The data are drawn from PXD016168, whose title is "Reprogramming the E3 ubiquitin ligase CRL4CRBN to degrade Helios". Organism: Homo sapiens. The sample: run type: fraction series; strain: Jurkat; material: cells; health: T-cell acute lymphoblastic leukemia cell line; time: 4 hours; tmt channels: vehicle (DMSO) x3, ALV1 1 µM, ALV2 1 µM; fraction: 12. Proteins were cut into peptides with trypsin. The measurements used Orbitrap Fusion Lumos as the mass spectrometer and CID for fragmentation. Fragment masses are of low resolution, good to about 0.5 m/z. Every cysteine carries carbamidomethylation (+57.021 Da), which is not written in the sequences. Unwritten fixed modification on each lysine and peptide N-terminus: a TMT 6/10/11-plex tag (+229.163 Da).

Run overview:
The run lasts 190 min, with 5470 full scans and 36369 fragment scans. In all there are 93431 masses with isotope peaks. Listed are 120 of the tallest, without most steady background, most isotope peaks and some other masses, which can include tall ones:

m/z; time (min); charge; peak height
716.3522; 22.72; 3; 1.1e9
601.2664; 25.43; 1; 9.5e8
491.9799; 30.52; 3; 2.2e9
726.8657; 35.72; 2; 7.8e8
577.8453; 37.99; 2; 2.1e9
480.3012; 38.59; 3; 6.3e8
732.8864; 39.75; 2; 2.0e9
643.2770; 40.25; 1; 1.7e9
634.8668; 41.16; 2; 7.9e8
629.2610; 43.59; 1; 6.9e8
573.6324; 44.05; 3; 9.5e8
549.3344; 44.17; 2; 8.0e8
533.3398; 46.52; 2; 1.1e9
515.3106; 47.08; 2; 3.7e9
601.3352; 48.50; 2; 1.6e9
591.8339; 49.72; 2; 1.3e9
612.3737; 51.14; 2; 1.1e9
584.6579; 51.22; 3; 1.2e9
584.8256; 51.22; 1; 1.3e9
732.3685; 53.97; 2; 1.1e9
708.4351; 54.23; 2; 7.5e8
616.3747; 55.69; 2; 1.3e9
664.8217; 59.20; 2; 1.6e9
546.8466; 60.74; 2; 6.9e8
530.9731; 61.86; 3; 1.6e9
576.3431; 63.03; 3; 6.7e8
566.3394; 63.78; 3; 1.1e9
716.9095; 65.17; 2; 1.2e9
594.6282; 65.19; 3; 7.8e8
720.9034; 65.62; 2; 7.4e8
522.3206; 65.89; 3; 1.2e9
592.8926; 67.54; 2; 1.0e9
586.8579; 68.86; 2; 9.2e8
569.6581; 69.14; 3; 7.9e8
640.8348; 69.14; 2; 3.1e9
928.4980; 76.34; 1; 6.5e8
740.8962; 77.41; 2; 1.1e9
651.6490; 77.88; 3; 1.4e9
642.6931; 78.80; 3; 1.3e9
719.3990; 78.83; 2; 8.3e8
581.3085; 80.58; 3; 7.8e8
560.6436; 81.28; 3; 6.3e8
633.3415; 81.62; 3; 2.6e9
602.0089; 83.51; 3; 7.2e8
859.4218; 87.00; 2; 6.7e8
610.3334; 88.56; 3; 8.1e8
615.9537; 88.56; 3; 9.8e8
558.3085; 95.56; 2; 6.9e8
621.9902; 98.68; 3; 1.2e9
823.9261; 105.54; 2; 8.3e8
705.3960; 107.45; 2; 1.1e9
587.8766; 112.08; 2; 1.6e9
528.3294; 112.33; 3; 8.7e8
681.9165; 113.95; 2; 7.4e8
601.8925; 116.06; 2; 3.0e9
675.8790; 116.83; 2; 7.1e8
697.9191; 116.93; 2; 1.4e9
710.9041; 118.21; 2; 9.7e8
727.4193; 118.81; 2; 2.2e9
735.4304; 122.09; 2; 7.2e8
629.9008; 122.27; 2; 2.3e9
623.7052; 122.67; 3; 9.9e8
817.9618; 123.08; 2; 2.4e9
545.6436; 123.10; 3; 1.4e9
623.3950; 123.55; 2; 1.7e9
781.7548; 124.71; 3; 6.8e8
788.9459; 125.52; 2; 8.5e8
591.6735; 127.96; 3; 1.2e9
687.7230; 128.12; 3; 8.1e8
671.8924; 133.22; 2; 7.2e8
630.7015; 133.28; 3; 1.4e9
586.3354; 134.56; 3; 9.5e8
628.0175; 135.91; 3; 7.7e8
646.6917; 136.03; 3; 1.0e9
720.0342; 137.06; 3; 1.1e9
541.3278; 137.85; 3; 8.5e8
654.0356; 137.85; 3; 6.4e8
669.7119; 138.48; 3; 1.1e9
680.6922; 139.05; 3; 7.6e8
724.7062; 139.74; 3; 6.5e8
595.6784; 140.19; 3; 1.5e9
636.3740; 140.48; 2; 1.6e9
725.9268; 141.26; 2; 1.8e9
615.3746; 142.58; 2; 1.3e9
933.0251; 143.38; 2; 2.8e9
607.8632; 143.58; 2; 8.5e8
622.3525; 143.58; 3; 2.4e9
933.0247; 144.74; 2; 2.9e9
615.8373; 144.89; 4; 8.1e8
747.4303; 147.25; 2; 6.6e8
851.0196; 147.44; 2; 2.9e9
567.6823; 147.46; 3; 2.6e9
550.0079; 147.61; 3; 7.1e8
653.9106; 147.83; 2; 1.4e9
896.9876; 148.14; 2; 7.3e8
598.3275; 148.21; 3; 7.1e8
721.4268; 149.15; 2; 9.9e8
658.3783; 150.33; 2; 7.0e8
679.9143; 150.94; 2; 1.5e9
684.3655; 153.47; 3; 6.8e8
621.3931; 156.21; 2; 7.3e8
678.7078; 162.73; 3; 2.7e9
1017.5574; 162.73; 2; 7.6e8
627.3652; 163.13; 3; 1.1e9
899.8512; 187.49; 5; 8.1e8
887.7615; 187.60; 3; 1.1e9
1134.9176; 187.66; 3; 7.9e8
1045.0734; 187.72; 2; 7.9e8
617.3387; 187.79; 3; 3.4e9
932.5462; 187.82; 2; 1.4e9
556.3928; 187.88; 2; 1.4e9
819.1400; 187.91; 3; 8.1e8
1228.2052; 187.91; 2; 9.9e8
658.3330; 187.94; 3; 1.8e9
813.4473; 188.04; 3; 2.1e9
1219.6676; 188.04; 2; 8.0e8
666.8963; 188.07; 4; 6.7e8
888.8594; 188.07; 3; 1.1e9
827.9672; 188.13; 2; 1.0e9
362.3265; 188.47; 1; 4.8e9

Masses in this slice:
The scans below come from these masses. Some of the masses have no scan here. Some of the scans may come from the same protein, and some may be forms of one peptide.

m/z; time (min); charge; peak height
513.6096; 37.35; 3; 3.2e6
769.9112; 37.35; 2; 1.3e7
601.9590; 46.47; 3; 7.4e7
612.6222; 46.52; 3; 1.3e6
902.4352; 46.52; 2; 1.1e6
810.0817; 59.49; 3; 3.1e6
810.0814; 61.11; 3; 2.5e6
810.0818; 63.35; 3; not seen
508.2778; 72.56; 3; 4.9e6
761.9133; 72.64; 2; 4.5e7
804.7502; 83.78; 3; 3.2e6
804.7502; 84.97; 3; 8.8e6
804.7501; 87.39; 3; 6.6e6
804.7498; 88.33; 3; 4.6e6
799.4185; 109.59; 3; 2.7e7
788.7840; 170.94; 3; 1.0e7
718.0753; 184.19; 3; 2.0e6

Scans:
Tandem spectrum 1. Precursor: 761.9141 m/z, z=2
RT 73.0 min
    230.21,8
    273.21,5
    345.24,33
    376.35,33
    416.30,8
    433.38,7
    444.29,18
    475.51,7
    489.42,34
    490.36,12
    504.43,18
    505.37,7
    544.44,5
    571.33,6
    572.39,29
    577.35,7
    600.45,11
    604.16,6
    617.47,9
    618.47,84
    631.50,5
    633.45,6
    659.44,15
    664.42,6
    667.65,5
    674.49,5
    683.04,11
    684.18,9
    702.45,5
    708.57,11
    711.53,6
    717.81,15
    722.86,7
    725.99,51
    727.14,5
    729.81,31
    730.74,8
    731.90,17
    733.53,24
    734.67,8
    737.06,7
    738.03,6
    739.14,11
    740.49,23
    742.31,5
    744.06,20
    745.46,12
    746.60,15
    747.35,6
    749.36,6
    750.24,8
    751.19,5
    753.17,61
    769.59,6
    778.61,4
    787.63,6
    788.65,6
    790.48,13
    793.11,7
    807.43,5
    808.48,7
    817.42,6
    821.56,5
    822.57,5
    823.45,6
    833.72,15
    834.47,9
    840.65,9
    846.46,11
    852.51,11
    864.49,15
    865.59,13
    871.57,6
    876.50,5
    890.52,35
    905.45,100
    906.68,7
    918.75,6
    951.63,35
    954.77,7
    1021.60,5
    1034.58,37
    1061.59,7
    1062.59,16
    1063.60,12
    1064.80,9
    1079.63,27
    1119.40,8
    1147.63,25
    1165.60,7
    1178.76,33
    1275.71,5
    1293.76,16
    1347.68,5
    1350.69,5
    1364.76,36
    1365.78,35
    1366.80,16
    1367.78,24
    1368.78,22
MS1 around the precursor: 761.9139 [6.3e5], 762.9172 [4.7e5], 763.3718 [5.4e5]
Candidates, best first: {"DVQSMDELK": "near certain"}
Interpreted peaks: b1+ 345.24 | y1+ 376.35 | a2+ 416.30 | b2+ 444.29 | y2+ 489.42 | y2+ isotope 490.36 | a3+ 544.44 | b3+ 572.39 | y3-H2O+ 600.45 | y3+ 618.47 | b4+ 659.44 | y4+ 733.53 | y4+ isotope 734.67 | precursor-H2O++ 753.17 | b5+ 790.48 | y5-H2O+ 846.46 | y5+ 864.49 | b6+ 905.45 | y6+ 951.63 | b7+ 1034.58 | y7-H2O+ 1061.59 | y7-NH3+ 1062.59 | y7-NH3+ isotope 1063.60 | y7+ 1079.63 | b8+ 1147.63 | y8+ 1178.76

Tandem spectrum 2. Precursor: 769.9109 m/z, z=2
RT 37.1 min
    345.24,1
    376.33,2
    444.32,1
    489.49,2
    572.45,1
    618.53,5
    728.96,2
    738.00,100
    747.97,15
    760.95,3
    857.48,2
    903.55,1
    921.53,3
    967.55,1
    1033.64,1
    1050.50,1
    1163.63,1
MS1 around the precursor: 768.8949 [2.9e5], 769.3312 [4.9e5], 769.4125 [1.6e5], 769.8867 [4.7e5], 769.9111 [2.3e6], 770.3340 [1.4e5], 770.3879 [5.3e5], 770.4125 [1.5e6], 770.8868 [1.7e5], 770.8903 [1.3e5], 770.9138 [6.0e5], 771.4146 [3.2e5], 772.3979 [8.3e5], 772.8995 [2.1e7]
Against scan 1, this peptide measures about 15.99 Da heavier. Recurring here: that scan's b1+, b2+, y1+, y2+ and y3+. Shifted by that mass: scan 1's b6+ to 921.53, b7+ to 1050.50, b8+ to 1163.63.
Candidates, best first: {"DVQSM(ox)DELK": "very likely"}
Interpreted peaks: b1+ 345.24 | y1+ 376.33 | b2+ 444.32 | y2+ 489.49 | y3+ 618.53 | precursor-H2O++ 760.95 | b6+ 921.53 | b7+ 1050.50 | b8+ 1163.63

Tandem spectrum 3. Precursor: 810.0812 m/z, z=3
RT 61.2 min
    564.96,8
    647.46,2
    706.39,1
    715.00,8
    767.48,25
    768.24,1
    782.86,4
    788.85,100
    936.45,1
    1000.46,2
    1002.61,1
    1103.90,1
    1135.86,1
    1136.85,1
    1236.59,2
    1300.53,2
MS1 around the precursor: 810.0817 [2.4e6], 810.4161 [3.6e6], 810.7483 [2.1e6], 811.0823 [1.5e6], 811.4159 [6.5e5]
Candidates, best first: {"M(ox)M(ox)ETMDQGDVIIRPSSK": "long shot", "M(ox)METM(ox)DQGDVIIRPSSK": "long shot", "MM(ox)ETM(ox)DQGDVIIRPSSK": "long shot"}
Interpreted peaks (best match): y8++ 564.96 | y11++ 715.00 | b6+ 1000.46 | b9+ 1300.53

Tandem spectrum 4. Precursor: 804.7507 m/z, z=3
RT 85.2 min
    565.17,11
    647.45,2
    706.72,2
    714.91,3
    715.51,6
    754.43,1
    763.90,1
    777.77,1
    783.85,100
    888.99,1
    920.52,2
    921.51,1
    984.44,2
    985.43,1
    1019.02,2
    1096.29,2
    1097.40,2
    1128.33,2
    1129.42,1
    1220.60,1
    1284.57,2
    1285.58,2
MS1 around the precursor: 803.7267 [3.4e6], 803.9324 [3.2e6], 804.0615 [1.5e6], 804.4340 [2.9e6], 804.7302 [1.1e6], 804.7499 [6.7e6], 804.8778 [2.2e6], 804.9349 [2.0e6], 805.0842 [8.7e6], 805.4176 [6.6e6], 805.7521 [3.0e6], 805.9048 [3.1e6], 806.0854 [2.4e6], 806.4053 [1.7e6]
Candidates, best first: {"MM(ox)ETMDQGDVIIRPSSK": "long shot", "MMETM(ox)DQGDVIIRPSSK": "long shot", "M(ox)METMDQGDVIIRPSSK": "long shot"}
Interpreted peaks (best match): y8++ 565.17 | y11++ 714.91 | b16++ 1019.02 | b9+ 1284.57 | b9+ isotope 1285.58

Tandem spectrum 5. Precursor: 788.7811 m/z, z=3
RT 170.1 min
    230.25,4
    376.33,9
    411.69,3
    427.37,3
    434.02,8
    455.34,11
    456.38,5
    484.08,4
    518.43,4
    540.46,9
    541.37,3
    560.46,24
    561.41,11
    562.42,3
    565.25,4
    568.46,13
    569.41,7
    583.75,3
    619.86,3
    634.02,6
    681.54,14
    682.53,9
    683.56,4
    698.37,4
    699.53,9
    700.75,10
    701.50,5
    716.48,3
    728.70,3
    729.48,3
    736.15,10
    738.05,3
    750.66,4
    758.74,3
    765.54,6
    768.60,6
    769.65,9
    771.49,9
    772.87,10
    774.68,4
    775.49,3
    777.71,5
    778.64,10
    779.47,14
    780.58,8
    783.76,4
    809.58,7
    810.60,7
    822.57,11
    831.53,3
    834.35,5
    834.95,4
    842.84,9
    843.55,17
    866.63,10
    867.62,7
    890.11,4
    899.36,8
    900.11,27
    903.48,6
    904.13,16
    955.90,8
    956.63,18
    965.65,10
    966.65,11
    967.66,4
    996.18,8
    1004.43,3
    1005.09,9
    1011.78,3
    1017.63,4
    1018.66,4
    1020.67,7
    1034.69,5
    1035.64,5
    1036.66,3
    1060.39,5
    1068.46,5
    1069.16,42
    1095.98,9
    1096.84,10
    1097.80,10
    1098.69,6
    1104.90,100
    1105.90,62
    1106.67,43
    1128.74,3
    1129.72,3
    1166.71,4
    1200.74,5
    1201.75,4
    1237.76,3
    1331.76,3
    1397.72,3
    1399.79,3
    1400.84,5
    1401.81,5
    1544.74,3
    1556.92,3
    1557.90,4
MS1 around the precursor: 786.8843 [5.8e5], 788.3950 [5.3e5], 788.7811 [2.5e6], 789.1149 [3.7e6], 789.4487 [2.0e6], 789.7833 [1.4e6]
Candidates, best first: {"PQLLQGVYAMGFNRPSK": "near certain"}
Interpreted peaks: y1+ 376.33 | a2+ 427.37 | b2+ 455.34 | a3+ 540.46 | y3+ 560.46 | y3+ isotope 561.41 | b3+ 568.46 | b4+ 681.54 | y4-NH3+ 699.53 | y10++ 700.75 | y4+ 716.48 | y12-H2O++ 769.65 | y12++ 778.64 | b5+ 809.58 | y13++ 842.84 | b6+ 866.63 | b6+ isotope 867.62 | y14++ 899.36 | b7+ 965.65 | y7-NH3+ 1017.63 | y7+ 1034.69 | b8+ 1128.74 | y10+ 1399.79

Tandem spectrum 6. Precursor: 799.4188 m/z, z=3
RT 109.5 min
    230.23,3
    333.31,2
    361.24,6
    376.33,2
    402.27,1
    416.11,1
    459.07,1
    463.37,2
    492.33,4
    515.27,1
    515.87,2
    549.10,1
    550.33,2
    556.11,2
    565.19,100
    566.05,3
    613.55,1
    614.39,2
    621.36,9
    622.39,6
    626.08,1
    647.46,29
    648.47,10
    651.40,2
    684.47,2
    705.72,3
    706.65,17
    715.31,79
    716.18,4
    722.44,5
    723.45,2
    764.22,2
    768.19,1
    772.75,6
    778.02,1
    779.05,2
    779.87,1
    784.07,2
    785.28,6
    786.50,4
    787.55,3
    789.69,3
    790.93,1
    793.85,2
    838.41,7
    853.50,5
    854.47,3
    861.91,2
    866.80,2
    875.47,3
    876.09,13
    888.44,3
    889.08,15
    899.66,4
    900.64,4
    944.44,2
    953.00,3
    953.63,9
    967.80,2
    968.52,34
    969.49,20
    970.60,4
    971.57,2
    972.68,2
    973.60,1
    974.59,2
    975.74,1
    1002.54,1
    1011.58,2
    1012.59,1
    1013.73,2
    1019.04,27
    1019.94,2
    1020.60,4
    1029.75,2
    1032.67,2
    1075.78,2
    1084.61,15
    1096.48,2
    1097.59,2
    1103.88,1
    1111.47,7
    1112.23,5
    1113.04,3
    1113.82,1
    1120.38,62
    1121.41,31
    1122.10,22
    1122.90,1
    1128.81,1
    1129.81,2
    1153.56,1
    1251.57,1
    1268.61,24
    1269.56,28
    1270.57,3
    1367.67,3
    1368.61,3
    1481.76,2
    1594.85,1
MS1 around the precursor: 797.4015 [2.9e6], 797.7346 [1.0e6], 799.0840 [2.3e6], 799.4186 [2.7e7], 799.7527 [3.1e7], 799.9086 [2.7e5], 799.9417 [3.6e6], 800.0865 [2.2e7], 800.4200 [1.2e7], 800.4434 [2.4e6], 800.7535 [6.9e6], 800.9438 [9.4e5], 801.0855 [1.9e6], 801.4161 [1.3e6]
Candidates, best first: {"MMETMDQGDVIIRPSSK": "near certain"}
Interpreted peaks: a1+ 333.31 | b1+ 361.24 | y2+ 463.37 | b2+ 492.33 | y3+ 550.33 | y8++ 565.19 | b3+ 621.36 | y4+ 647.46 | y4+ isotope 648.47 | y11++ 715.31 | b4+ 722.44 | b4+ isotope 723.45 | y12++ 772.75 | b5+ 853.50 | b5+ isotope 854.47 | b13++ 875.47 | y6-NH3+ 899.66 | y15++ 953.00 | b6+ 968.52 | b6+ isotope 969.49 | b7+ 1096.48 | y8+ 1128.81 | b8+ 1153.56 | b9+ 1268.61 | b10+ 1367.67

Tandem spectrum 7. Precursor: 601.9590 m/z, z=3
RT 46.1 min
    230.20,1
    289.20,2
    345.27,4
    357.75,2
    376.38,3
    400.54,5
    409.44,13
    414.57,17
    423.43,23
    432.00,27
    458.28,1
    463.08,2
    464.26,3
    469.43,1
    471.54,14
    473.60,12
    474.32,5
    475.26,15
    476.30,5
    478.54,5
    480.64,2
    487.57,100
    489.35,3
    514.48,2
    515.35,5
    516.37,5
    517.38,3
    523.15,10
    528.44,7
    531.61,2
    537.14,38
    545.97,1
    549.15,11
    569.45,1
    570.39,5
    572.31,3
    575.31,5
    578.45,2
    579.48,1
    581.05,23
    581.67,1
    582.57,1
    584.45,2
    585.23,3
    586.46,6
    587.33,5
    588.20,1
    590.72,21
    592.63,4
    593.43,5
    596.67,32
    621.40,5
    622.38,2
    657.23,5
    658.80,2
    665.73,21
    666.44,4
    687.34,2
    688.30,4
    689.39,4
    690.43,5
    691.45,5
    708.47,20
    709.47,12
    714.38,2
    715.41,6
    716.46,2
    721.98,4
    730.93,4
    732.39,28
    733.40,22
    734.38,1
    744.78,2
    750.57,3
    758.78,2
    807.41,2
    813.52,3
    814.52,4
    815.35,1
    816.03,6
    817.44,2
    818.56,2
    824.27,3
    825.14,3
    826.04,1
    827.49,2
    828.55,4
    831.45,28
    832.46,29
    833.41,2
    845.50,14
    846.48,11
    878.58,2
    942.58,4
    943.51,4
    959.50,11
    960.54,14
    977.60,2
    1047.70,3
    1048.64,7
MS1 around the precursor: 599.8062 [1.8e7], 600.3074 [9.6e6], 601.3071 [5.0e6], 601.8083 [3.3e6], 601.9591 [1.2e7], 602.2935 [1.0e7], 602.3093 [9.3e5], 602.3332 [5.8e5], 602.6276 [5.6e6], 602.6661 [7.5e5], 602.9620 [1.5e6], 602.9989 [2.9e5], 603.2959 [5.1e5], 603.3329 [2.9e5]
Candidates, best first: {"DEFSHQVQEWNR": "near certain"}
Interpreted peaks: y2+ 289.20 | b1+ 345.27 | b5++ 423.43 | b2+ 474.32 | y3+ 475.26 | y3+ isotope 476.30 | b6++ or y11+++ 487.57 | b7++ 537.14 | y8++ 549.15 | a3+ 593.43 | b3+ 621.40 | y10++ or b9++ 665.73 | b4+ 708.47 | b4+ isotope 709.47 | y5-H2O+ 714.38 | y5+ 732.39 | y6+ 831.45 | b5+ 845.50 | y7+ 959.50

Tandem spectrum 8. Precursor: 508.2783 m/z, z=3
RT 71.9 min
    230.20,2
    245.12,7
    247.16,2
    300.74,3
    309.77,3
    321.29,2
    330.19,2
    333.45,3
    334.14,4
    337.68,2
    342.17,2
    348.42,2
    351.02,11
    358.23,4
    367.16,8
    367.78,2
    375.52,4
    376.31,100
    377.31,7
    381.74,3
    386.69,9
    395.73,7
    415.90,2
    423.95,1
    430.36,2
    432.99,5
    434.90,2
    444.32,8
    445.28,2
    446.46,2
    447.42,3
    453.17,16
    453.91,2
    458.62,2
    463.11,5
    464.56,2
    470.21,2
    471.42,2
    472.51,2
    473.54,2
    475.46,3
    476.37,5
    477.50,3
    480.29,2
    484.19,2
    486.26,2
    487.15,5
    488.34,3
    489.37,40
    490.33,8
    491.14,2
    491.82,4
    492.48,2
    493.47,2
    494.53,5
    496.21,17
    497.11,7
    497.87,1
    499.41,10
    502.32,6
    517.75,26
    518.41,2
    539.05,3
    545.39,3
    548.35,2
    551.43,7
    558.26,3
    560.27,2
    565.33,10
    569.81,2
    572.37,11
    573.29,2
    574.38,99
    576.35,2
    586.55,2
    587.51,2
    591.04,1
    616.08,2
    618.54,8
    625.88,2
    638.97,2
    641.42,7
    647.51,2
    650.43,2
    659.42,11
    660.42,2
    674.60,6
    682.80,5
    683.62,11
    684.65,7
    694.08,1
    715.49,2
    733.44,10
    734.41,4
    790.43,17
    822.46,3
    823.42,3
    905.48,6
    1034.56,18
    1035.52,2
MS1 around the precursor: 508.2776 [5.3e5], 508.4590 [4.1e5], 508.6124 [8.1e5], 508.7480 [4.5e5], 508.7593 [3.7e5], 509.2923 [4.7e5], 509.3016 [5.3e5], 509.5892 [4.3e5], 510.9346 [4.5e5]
Same neutral mass as scan 1, in a different charge state. The peaks in common include that scan's b4+, b5+, b6+, b7+, y1+, y2+, y3+ and y4+.
Candidates, best first: {"DVQSMDELK": "near certain"}
Interpreted peaks: b4++ 330.19 | y1+ 376.31 | y1+ isotope 377.31 | b5-H2O++ 386.69 | b5++ 395.73 | b2+ 444.32 | b2+ isotope 445.28 | b6++ 453.17 | y6++ 476.37 | y2+ 489.37 | y2+ isotope 490.33 | b7++ 517.75 | b8-H2O++ 565.33 | b3+ 572.37 | b3+ isotope 573.29 | b8++ 574.38 | y3+ 618.54 | b4-H2O+ 641.42 | b4+ 659.42 | b4+ isotope 660.42 | y4+ 733.44 | y4+ isotope 734.41 | b5+ 790.43 | b6+ 905.48 | b7+ 1034.56 | b7+ isotope 1035.52

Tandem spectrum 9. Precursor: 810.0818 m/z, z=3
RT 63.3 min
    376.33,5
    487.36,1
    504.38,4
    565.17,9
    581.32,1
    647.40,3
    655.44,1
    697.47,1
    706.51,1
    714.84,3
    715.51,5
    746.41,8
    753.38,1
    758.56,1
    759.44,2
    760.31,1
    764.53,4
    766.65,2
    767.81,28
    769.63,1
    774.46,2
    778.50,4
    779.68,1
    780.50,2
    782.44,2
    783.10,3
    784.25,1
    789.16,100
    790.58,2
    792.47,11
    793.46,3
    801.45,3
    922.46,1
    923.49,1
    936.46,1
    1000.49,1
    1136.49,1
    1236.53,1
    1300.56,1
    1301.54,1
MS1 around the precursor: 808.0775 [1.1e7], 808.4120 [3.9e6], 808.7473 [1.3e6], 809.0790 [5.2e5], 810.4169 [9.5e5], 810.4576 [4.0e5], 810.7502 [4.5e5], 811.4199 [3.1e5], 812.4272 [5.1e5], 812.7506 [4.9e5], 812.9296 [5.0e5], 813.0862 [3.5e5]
Candidates, best first: {"M(ox)METM(ox)DQGDVIIRPSSK": "long shot", "M(ox)M(ox)ETMDQGDVIIRPSSK": "long shot", "MM(ox)ETM(ox)DQGDVIIRPSSK": "long shot"}
Interpreted peaks (best match): y1+ 376.33 | y8++ 565.17 | y4+ 647.40 | y11++ 714.84

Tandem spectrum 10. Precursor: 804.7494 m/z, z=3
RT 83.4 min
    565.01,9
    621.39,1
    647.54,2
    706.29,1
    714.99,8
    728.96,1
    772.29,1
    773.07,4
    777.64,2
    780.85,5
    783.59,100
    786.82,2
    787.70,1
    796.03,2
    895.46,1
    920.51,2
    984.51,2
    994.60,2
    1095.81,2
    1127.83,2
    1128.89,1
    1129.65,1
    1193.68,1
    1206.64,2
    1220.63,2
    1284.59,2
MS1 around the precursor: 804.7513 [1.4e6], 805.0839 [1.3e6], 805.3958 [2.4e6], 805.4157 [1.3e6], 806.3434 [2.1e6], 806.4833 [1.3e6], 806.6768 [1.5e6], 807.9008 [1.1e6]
Compared with scan 6, the neutral mass is about 15.99 Da heavier. Recurring here: scan 6's y8++ and y11++. Shifted by that mass: scan 6's b6+ to 984.51, b9+ to 1284.59.
Candidates, best first: {"MMETM(ox)DQGDVIIRPSSK": "toss-up", "M(ox)METMDQGDVIIRPSSK": "long shot", "MM(ox)ETMDQGDVIIRPSSK": "long shot"}
Interpreted peaks (best match): y8++ 565.01 | y11++ 714.99 | b6+ 984.51 | b9+ 1284.59

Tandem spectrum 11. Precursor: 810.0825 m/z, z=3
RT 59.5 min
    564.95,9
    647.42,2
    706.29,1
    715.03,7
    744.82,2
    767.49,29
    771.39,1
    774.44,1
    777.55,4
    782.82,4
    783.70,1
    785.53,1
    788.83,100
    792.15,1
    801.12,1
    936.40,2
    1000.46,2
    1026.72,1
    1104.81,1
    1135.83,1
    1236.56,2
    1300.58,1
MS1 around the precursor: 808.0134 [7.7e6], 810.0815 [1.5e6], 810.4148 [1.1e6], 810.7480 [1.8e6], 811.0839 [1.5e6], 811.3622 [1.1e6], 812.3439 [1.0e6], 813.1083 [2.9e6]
Candidates, best first: {"M(ox)M(ox)ETMDQGDVIIRPSSK": "long shot", "M(ox)METM(ox)DQGDVIIRPSSK": "long shot", "MM(ox)ETM(ox)DQGDVIIRPSSK": "long shot"}
Interpreted peaks (best match): y8++ 564.95 | y11++ 715.03 | b6+ 1000.46

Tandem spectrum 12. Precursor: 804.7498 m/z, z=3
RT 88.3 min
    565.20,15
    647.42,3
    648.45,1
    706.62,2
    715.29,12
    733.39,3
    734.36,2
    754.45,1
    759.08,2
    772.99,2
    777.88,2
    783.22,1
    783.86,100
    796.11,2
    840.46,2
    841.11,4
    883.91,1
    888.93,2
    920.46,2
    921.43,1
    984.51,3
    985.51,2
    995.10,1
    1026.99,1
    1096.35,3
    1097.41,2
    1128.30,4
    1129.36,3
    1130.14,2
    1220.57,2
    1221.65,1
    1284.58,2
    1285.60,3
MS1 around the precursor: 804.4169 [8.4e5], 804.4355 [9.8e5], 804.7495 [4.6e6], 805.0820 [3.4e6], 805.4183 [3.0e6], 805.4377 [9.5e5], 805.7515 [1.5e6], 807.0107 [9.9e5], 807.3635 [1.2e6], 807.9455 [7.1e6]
Candidates, best first: {"MM(ox)ETMDQGDVIIRPSSK": "long shot", "M(ox)METMDQGDVIIRPSSK": "long shot", "MMETM(ox)DQGDVIIRPSSK": "long shot"}
Interpreted peaks (best match): y8++ 565.20 | y4+ 647.42 | y4+ isotope 648.45 | y11++ 715.29 | b6+ 984.51 | b6+ isotope 985.51 | b9+ 1284.58

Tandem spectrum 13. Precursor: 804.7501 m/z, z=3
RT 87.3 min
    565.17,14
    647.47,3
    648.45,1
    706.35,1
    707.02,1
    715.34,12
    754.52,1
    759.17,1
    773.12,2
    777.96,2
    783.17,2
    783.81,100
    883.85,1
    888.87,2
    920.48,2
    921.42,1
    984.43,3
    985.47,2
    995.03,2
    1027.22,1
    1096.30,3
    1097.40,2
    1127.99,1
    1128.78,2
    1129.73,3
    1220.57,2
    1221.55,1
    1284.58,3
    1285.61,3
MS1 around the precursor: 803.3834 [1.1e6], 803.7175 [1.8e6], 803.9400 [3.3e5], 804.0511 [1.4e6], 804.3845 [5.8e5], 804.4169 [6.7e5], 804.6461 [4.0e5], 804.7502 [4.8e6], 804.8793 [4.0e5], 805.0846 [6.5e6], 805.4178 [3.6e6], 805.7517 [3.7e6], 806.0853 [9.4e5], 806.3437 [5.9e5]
Candidates, best first: {"M(ox)METMDQGDVIIRPSSK": "toss-up", "MM(ox)ETMDQGDVIIRPSSK": "long shot", "MMETM(ox)DQGDVIIRPSSK": "long shot"}
Interpreted peaks (best match): y8++ 565.17 | y4+ 647.47 | y4+ isotope 648.45 | y11++ 715.34 | b6+ 984.43 | b6+ isotope 985.47 | y8+ 1128.78 | b9+ 1284.58 | b9+ isotope 1285.61

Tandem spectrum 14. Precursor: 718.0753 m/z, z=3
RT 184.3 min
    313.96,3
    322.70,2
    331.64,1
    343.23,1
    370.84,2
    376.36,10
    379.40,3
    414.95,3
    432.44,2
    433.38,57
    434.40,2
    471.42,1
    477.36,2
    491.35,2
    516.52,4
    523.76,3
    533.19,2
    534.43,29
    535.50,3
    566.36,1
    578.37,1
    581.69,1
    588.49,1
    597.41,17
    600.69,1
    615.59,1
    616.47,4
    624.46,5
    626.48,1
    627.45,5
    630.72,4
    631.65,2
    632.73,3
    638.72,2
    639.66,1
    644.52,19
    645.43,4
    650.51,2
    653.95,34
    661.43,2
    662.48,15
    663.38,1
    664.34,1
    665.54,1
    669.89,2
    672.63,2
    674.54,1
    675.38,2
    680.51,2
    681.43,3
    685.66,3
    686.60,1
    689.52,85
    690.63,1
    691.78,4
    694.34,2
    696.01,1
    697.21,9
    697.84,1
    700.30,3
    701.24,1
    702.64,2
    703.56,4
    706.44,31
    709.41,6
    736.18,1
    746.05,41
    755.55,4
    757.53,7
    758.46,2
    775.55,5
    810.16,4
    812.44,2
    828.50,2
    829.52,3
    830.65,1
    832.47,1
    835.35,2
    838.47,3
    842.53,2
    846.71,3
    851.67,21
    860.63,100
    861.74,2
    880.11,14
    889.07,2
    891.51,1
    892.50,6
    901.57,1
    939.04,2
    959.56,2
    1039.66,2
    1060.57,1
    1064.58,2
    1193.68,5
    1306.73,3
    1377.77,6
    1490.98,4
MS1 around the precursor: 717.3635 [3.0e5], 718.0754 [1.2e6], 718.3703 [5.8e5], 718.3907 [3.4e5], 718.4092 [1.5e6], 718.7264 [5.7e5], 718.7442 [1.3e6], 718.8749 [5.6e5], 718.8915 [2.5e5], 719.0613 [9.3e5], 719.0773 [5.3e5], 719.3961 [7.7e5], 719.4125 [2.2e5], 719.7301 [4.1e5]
Candidates, best first: {"LCLSPTYELALQTGK": "near certain"}
Interpreted peaks: y1+ 376.36 | y2+ 433.38 | y2+ isotope 434.40 | y3+ 534.43 | y3+ isotope 535.50 | b8++ 597.41 | b3+ 616.47 | y4-H2O+ 644.52 | b9++ 653.95 | y4+ 662.48 | y4+ isotope 663.38 | b10-H2O++ 680.51 | b10++ 689.52 | b4+ 703.56 | b11++ 746.05 | y5-H2O+ 757.53 | y5-H2O+ isotope 758.46 | y5+ 775.55 | b12++ 810.16 | y6+ 846.71 | b13-H2O++ 851.67 | b13++ 860.63 | b14-H2O++ 880.11 | b14++ 889.07 | b8+ 1193.68 | b9+ 1306.73 | b10+ 1377.77 | b11+ 1490.98

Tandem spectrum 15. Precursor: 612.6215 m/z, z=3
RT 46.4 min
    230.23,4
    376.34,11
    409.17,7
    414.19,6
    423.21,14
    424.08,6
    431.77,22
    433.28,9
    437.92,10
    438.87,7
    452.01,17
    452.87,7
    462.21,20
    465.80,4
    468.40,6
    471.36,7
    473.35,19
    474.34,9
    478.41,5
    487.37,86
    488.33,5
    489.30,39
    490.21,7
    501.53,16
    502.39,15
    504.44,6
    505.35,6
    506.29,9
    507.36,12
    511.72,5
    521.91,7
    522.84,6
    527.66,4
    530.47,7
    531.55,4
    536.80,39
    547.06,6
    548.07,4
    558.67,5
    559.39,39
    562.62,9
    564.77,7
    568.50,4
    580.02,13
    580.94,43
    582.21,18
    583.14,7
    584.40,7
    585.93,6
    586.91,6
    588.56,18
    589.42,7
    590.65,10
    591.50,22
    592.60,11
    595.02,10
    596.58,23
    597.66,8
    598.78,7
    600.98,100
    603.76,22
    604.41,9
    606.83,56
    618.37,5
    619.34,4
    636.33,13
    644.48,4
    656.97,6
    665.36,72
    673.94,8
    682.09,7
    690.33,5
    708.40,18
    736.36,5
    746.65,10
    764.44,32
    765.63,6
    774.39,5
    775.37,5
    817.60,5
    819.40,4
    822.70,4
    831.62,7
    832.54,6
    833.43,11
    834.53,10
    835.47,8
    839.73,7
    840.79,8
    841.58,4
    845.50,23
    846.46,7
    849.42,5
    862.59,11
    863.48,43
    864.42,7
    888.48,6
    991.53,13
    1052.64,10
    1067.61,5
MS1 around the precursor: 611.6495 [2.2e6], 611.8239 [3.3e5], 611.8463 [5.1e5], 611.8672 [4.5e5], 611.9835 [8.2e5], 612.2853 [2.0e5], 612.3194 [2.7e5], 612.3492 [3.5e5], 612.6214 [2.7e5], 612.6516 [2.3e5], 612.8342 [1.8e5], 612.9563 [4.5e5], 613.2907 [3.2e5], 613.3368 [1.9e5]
Relative to scan 7, this peptide measures about 31.99 Da heavier. Recurring here: scan 7's b4+, b5+ and b7++. Shifted by that mass: that scan's y3+ to 507.36, y5+ to 764.44, y6+ to 863.48, y7+ to 991.53.
Candidates, best first: {"DEFSHQVQEW(diox)NR": "very likely"}
Interpreted peaks: b5++ or y6-H2O++ 423.21 | b6++ 487.37 | y3-H2O+ 489.30 | y3-H2O+ isotope 490.21 | y3+ 507.36 | b7++ 536.80 | b8++ 600.98 | precursor-H2O+++ 606.83 | y4-H2O+ 618.37 | y4+ 636.33 | b9++ 665.36 | b4+ 708.40 | y11++ 746.65 | y5+ 764.44 | y5+ isotope 765.63 | b10++ 774.39 | b5+ 845.50 | y6+ 863.48 | y6+ isotope 864.42 | y7+ 991.53

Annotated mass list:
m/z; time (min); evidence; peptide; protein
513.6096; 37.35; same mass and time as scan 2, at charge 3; DVQSM(ox)DELK; SUPT6H
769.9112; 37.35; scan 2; DVQSM(ox)DELK; SUPT6H
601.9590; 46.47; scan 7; DEFSHQVQEWNR; SUPT6H
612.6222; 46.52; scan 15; DEFSHQVQEW(diox)NR; SUPT6H
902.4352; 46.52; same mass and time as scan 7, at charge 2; DEFSHQVQEWNR; SUPT6H
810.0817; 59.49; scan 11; M(ox)M(ox)ETMDQGDVIIRPSSK (site uncertain); SUPT6H
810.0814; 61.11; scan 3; M(ox)M(ox)ETMDQGDVIIRPSSK (only a guess); SUPT6H, if the peptide is right
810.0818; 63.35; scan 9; M(ox)METM(ox)DQGDVIIRPSSK (site uncertain); SUPT6H
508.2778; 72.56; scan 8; DVQSMDELK; SUPT6H
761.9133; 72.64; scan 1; DVQSMDELK; SUPT6H
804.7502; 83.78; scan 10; MMETM(ox)DQGDVIIRPSSK (site uncertain); SUPT6H
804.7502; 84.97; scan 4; MM(ox)ETMDQGDVIIRPSSK (site uncertain); SUPT6H
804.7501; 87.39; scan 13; M(ox)METMDQGDVIIRPSSK (site uncertain); SUPT6H
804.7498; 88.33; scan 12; MM(ox)ETMDQGDVIIRPSSK (site uncertain); SUPT6H
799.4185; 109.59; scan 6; MMETMDQGDVIIRPSSK; SUPT6H
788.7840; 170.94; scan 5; PQLLQGVYAMGFNRPSK; DDX19A (or a close relative)
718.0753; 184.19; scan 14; LCLSPTYELALQTGK; DDX19A (or a close relative)

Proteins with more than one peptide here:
- Scans 1, 2, 4, 6, 7, 8, 9, 10, 11, 12, 13 and 15: 3 peptides of Transcription elongation factor SPT6 (SUPT6H, Q7KZ85). These scans cover residues 453-461, 696-707 and 1346-1362 of its 1726 residues. Scan 3 may belong here too.
- Scans 5 and 14: 2 peptides of ATP-dependent RNA helicase DDX19A (DDX19A, Q9NUU7). These scans cover residues 100-116 and 165-179 of its 478 residues. Each could also come from a close relative.